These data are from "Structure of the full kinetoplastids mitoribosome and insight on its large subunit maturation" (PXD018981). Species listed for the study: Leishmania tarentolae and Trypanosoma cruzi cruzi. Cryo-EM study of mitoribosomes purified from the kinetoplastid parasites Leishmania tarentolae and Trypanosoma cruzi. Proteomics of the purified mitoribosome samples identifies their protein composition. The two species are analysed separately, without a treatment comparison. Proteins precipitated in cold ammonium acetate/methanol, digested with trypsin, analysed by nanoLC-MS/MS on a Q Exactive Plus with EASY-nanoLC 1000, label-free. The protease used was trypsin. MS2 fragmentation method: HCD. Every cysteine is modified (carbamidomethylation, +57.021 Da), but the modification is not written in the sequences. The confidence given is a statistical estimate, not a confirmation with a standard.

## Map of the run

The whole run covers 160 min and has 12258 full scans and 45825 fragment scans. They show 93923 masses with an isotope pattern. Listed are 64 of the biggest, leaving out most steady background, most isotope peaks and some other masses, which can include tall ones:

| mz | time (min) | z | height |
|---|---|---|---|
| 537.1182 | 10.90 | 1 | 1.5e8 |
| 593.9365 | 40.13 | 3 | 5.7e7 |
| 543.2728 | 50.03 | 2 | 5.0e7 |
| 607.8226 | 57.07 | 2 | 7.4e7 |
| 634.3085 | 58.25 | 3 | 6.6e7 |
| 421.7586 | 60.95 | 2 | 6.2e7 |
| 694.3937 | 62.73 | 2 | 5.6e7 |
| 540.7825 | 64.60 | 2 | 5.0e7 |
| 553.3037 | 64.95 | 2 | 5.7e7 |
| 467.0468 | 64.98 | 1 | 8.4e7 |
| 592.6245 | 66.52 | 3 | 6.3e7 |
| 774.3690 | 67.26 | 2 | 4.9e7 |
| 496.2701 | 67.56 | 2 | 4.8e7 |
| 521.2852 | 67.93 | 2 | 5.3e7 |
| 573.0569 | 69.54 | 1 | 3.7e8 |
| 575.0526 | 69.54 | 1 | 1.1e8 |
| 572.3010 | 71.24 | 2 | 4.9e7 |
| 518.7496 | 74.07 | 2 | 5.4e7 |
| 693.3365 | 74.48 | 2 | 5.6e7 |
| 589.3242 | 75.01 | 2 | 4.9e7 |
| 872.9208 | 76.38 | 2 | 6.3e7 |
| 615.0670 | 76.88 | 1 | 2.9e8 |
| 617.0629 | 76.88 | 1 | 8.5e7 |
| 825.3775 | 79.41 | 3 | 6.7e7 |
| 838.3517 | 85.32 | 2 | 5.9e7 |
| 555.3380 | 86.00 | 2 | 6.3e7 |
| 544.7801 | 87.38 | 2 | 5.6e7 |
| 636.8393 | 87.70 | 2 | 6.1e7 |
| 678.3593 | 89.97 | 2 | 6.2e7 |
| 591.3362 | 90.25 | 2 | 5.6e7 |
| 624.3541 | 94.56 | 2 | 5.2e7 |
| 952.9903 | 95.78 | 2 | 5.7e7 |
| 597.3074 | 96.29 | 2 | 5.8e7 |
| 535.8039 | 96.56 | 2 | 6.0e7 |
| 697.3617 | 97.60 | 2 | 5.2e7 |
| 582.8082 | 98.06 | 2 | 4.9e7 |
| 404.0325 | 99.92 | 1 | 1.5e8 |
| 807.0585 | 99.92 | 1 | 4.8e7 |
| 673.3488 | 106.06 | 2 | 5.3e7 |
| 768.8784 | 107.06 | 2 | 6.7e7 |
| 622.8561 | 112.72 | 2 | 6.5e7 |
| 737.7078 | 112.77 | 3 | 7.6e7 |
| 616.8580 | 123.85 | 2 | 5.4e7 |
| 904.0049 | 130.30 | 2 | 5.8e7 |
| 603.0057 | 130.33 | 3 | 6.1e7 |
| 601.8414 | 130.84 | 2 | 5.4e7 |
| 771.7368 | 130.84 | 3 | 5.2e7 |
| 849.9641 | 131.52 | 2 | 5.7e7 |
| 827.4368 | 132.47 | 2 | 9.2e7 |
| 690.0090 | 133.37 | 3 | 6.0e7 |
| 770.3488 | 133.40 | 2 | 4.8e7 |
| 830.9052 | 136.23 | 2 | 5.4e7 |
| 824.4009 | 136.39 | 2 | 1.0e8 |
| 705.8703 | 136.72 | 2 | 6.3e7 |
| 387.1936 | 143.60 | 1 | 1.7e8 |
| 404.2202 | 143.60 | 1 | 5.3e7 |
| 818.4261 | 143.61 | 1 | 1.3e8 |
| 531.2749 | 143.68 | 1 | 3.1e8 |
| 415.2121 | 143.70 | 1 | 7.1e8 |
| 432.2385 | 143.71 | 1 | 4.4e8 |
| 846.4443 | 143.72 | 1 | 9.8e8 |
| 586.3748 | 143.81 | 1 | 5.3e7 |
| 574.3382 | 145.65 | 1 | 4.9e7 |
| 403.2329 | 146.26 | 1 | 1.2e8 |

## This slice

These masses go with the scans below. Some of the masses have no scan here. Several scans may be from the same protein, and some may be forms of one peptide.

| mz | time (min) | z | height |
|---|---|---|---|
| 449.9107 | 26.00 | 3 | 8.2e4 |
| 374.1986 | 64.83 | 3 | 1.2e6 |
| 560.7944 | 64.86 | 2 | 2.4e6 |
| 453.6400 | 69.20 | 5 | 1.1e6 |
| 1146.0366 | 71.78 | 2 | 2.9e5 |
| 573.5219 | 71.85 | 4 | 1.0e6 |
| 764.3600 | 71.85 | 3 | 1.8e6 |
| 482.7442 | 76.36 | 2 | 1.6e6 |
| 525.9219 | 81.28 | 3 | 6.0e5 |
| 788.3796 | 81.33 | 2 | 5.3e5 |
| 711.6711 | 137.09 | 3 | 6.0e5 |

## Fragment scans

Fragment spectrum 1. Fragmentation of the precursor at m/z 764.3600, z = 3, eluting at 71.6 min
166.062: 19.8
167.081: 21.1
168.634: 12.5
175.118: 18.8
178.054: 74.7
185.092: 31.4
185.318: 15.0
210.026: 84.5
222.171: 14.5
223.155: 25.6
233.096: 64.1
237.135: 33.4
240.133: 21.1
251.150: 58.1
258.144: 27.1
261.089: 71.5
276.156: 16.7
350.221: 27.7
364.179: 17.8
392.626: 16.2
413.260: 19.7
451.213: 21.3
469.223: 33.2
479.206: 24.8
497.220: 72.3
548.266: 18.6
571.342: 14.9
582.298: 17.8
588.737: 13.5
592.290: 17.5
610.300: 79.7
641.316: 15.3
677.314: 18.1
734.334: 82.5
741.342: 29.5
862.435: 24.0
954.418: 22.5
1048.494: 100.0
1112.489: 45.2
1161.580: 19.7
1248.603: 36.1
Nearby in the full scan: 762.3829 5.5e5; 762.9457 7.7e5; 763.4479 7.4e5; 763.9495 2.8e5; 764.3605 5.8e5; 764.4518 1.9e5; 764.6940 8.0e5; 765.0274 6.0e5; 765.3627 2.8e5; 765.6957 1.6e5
Annotated peaks:
y2 +EK 276.156
y5 +GNT 548.266
y6 +E 677.314
y7 +G 734.334
y8 +K 862.435
y10 +GE 1048.494
y11 +L 1161.580
y12 +S 1248.603
b2 +EM 261.089
b4 +VH 497.220
b5 +L 610.300
b6 +M 741.342
y2-H2O 258.144
b4-H2O 479.206
b5-H2O 592.290
b9-H2O 954.418
b11-H2O 1112.489
a2 233.096
a4 469.223
int. HL-CO 223.155
int. VH 237.135
int. HL 251.150
int. VHL 350.221
Rank 1: EMVHLMGSSASLGEKGEGNTEK
Reliability: 99%
Protein: Uncharacterized protein (LtaPh_1706900, A0A640KEJ8)

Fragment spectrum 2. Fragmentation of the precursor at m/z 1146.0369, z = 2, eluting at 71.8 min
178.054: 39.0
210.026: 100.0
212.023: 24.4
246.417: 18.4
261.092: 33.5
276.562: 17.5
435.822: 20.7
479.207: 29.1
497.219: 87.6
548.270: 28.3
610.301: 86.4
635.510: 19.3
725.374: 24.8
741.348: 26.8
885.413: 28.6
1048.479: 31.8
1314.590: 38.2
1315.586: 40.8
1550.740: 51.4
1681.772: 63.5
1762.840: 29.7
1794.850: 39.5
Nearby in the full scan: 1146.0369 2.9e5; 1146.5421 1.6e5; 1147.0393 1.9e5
Same neutral mass as scan 1, at another charge and at about the same time. Shared peaks include that scan's b2, b4, b5, b6, y5 and y10.
Annotated peaks:
y5 548.270
y10 1048.479
y16 1550.740
y17 +M 1681.772
y18 +L 1794.850
b2 +EM 261.092
b4 +VH 497.219
b5 +L 610.301
b6 +M 741.348
b8 +GS 885.413
b4-H2O 479.207
Rank 1: EMVHLMGSSASLGEKGEGNTEK
Reliability: 90%
Protein: Uncharacterized protein (LtaPh_1706900, A0A640KEJ8)

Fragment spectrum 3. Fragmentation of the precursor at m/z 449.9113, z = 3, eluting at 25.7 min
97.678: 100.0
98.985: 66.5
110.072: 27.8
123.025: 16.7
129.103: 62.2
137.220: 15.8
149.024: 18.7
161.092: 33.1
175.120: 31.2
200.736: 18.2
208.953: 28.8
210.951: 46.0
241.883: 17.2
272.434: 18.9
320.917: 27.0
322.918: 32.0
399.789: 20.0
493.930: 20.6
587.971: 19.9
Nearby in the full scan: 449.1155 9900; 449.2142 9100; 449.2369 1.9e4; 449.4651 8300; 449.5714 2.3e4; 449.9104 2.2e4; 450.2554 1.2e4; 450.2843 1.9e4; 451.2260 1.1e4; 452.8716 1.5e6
Annotated peaks: no assignments
Rank 1: unidentified

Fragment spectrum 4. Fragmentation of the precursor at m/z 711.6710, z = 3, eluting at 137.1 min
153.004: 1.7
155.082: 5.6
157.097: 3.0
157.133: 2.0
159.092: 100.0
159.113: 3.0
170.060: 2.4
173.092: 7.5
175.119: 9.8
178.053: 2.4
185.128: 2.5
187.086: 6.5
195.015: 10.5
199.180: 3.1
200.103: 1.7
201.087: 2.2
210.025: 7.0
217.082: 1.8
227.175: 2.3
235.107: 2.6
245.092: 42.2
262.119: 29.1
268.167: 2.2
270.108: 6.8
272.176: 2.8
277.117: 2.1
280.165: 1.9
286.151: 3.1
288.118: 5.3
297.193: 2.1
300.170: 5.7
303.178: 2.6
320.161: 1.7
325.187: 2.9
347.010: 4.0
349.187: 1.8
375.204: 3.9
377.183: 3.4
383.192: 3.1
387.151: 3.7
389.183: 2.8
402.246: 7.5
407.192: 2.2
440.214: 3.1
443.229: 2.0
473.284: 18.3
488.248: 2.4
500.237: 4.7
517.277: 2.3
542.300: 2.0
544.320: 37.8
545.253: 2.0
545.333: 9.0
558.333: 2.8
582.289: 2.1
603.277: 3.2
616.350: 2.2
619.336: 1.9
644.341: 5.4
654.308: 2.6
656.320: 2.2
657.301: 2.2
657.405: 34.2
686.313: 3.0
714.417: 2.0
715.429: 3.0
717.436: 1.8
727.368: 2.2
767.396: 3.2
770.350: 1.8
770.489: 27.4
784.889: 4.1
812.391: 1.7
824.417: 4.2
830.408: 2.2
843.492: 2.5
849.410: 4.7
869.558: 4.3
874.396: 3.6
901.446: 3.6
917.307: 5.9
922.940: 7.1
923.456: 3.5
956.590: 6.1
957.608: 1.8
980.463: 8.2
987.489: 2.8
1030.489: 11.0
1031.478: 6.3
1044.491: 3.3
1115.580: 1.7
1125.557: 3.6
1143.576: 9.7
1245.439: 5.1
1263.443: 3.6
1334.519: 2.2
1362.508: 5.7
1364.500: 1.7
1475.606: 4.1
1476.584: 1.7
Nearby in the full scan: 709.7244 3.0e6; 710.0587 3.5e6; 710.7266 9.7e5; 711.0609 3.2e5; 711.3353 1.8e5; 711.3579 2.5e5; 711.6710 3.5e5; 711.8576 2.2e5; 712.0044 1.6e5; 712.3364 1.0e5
Annotated peaks: no assignments
Rank 1: unknown

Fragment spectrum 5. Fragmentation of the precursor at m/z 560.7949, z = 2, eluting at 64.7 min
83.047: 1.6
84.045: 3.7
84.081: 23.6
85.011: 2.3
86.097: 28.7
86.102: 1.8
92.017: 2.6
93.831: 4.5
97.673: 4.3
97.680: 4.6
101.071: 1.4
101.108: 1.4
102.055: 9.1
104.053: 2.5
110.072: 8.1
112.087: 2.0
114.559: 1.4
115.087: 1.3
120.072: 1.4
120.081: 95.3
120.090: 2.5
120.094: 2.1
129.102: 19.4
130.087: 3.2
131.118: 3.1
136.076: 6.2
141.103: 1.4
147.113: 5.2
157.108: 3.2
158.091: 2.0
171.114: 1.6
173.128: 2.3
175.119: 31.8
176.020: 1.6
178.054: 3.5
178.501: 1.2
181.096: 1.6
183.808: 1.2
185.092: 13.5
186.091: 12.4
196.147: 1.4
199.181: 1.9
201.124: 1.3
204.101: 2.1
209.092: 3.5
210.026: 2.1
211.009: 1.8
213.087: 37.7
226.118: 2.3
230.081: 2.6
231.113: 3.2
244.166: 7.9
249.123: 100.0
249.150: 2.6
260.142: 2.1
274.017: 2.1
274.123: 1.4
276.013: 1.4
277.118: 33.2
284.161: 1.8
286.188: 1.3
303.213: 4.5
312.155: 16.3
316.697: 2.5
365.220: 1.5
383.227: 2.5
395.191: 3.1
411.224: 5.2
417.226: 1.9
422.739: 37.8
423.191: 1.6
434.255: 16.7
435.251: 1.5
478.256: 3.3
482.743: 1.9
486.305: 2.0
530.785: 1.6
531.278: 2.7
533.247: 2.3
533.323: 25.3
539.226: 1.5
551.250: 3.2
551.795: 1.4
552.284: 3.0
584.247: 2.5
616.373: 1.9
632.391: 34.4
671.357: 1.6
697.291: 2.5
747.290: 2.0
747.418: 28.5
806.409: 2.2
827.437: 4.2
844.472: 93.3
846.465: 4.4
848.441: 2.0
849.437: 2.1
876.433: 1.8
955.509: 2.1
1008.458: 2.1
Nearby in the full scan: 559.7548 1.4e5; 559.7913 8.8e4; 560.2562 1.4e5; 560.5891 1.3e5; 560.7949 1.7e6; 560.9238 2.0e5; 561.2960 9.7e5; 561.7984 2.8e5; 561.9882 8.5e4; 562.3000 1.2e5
Annotated peaks:
y1 +R 175.119
y2 +K 303.213
y3 +M 434.255
y4 +V 533.323
y5 +V 632.391
y5^2+ 316.697
y6 +D 747.418
y7 +P 844.472
y7^2+ 422.739
b2 +FE 277.118
y1-H2O 157.108
y1-NH3 158.091
y2-NH3 286.188
y3-NH3 417.226
y7-NH3 827.437
y8-H2O 955.509
y8-H2O^2+ 478.256
a2 249.123
precursor-H2O^2+ 551.795
precursor-NH3^2+ 552.284
int. PD-CO 185.092
int. PD 213.087
int. MK 260.142
int. PDV 312.155
int. PDVV 411.224
immonium E-H2O 84.045
immonium K-NH3 84.081
immonium K 101.108
immonium E 102.055
immonium M 104.053
immonium R-NH3 112.087
immonium F 120.081
Rank 1: FEPDVVMKR
Reliability: 99%
Protein: Uncharacterized protein (LtaPh_1706900, A0A640KEJ8)

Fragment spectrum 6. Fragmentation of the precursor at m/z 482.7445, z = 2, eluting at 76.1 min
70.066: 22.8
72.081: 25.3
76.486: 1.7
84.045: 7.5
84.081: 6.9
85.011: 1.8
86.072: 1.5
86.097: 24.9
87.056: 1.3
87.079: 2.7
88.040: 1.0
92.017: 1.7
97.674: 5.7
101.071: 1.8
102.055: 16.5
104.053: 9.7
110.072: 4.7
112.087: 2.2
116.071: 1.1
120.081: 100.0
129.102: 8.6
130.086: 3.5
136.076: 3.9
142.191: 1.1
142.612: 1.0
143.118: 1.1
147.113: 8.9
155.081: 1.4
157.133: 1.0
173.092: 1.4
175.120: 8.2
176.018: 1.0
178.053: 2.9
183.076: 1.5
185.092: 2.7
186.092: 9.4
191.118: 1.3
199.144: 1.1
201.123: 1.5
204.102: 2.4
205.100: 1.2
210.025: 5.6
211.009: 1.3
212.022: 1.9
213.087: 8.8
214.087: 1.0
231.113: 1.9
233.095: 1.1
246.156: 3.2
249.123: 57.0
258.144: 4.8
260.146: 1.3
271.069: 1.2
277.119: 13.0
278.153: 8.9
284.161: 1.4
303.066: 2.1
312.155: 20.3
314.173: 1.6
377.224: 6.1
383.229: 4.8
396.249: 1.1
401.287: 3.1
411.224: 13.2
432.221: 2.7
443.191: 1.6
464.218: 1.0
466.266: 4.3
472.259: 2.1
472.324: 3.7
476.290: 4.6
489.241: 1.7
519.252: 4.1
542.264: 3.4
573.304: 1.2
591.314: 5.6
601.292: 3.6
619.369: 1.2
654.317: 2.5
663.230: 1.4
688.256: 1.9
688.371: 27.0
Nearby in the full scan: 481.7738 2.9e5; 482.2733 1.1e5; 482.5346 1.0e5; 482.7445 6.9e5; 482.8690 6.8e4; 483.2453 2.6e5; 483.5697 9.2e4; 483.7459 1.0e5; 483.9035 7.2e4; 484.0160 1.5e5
Compared with scan 5, this peptide measures about 156.10 Da lighter. The peaks in common include scan 5's b2. Shifted by that mass: scan 5's y2 to 147.113 (y1 here), y3 to 278.153 (y2 here), y4 to 377.224 (y3 here), y5 to 476.290 (y4 here), y6 to 591.314 (y5 here).
Annotated peaks:
y1 +K 147.113
y2 +M 278.153
y3 +V 377.224
y4 +V 476.290
y5 +D 591.314
y6 +P 688.371
b2 +FE 277.119
y1-H2O 129.102
y1-NH3 130.086
y5-H2O 573.304
a2 249.123
int. PD-CO 185.092
int. VV 199.144
int. PD 213.087
int. PDV 312.155
int. DVV 314.173
int. PDVV 411.224
int. PDVVM 542.264
immonium P 70.066
immonium V 72.081
immonium E-H2O 84.045
immonium K-NH3 84.081
immonium D 88.040
immonium E 102.055
immonium M 104.053
immonium F 120.081
Rank 1: FEPDVVMK
Reliability: 99%
Protein: Uncharacterized protein (LtaPh_1706900, A0A640KEJ8)

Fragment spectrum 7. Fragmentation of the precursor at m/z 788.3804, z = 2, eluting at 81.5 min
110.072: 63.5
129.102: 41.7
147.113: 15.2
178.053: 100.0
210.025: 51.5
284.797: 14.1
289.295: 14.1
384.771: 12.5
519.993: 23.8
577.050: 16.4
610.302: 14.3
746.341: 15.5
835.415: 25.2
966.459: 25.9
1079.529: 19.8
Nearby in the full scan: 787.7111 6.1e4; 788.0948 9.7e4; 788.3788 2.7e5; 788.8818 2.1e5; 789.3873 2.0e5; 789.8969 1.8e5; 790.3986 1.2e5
Compared with scan 2, this peptide measures about 715.31 Da lighter. The peaks in common include scan 2's b5. Moved by the same mass: scan 2's y16 to 835.415 (y9 here), y17 to 966.459 (y10 here), y18 to 1079.529 (y11 here).
Annotated peaks:
y1 +K 147.113
y9 835.415
y10 +M 966.459
y11 +L 1079.529
b5 610.302
y1-H2O 129.102
immonium H 110.072
Rank 1: EMVHLMGSSASLGEK
Reliability: 90%
Protein: Uncharacterized protein (LtaPh_1706900, A0A640KEJ8)

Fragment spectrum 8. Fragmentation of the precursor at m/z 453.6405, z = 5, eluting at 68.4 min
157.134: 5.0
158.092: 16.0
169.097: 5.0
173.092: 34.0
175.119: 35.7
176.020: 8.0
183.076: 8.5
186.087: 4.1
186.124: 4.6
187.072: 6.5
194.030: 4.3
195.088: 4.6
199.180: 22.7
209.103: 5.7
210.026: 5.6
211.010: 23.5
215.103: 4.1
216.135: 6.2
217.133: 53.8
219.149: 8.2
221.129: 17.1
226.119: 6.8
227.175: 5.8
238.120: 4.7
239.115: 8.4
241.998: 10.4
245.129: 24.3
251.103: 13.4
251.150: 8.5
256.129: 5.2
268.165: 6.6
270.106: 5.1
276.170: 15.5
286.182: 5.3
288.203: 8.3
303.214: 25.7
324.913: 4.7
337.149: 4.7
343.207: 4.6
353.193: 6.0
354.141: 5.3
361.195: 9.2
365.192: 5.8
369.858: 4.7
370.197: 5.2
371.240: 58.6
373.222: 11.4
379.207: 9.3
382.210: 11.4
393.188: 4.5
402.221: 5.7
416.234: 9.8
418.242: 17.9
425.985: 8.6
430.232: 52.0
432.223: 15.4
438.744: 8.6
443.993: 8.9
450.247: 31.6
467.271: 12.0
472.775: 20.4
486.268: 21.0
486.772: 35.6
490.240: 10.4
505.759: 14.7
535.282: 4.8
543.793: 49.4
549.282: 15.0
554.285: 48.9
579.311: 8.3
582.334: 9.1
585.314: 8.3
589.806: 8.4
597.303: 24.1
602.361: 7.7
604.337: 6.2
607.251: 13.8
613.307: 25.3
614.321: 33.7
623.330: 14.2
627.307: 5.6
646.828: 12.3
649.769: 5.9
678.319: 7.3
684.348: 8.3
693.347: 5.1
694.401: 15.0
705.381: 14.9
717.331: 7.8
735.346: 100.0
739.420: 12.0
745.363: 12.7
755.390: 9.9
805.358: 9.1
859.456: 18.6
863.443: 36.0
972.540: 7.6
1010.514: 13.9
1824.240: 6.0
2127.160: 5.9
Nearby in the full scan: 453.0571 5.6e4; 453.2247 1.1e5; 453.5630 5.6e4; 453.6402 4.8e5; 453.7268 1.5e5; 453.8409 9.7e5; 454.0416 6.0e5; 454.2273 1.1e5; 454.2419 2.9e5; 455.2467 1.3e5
Annotated peaks:
y1 +R 175.119
y6^2+ 353.193
y8 +SA 863.443
y8^2+ 432.223
y12^2+ 646.828
b3 +TRL 371.240
b3^2+ 186.124
b8 859.456
b8^2+ 430.232
b9 +I 972.540
b9^2+ 486.772
y1-NH3 158.092
b6-CH4SO 582.334
int. AGG 186.087
Rank 1: TRLM[Oxidation]AGGRIAATWSASALVCR
Reliability: 90%
Protein: Uncharacterized protein (ECC02_010600, A0A7J6XRI8, Trypanosoma cruzi)

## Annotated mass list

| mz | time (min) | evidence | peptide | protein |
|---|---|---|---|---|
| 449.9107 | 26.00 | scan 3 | unknown | - |
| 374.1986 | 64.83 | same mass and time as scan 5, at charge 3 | FEPDVVMKR | Uncharacterized protein (A0A640KEJ8) |
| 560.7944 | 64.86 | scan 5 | FEPDVVMKR | Uncharacterized protein (A0A640KEJ8) |
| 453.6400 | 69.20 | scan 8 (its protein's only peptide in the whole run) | TRLM[Oxidation]AGGRIAATWSASALVCR | Uncharacterized protein (A0A7J6XRI8) (rests on one peptide) |
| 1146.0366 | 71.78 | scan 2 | EMVHLMGSSASLGEKGEGNTEK | Uncharacterized protein (A0A640KEJ8) |
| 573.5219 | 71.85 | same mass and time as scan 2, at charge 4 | EMVHLMGSSASLGEKGEGNTEK | Uncharacterized protein (A0A640KEJ8) |
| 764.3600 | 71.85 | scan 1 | EMVHLMGSSASLGEKGEGNTEK | Uncharacterized protein (A0A640KEJ8) |
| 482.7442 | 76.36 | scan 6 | FEPDVVMK | Uncharacterized protein (A0A640KEJ8) |
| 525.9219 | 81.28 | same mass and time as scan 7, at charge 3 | EMVHLMGSSASLGEK | Uncharacterized protein (A0A640KEJ8) |
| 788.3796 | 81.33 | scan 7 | EMVHLMGSSASLGEK | Uncharacterized protein (A0A640KEJ8) |
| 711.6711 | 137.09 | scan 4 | unknown | - |

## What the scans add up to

- Scans 1, 2, 5, 6 and 7: 4 peptides of Uncharacterized protein (LtaPh_1706900, A0A640KEJ8). These scans cover residues 367-375 and 383-404 of its 416 residues.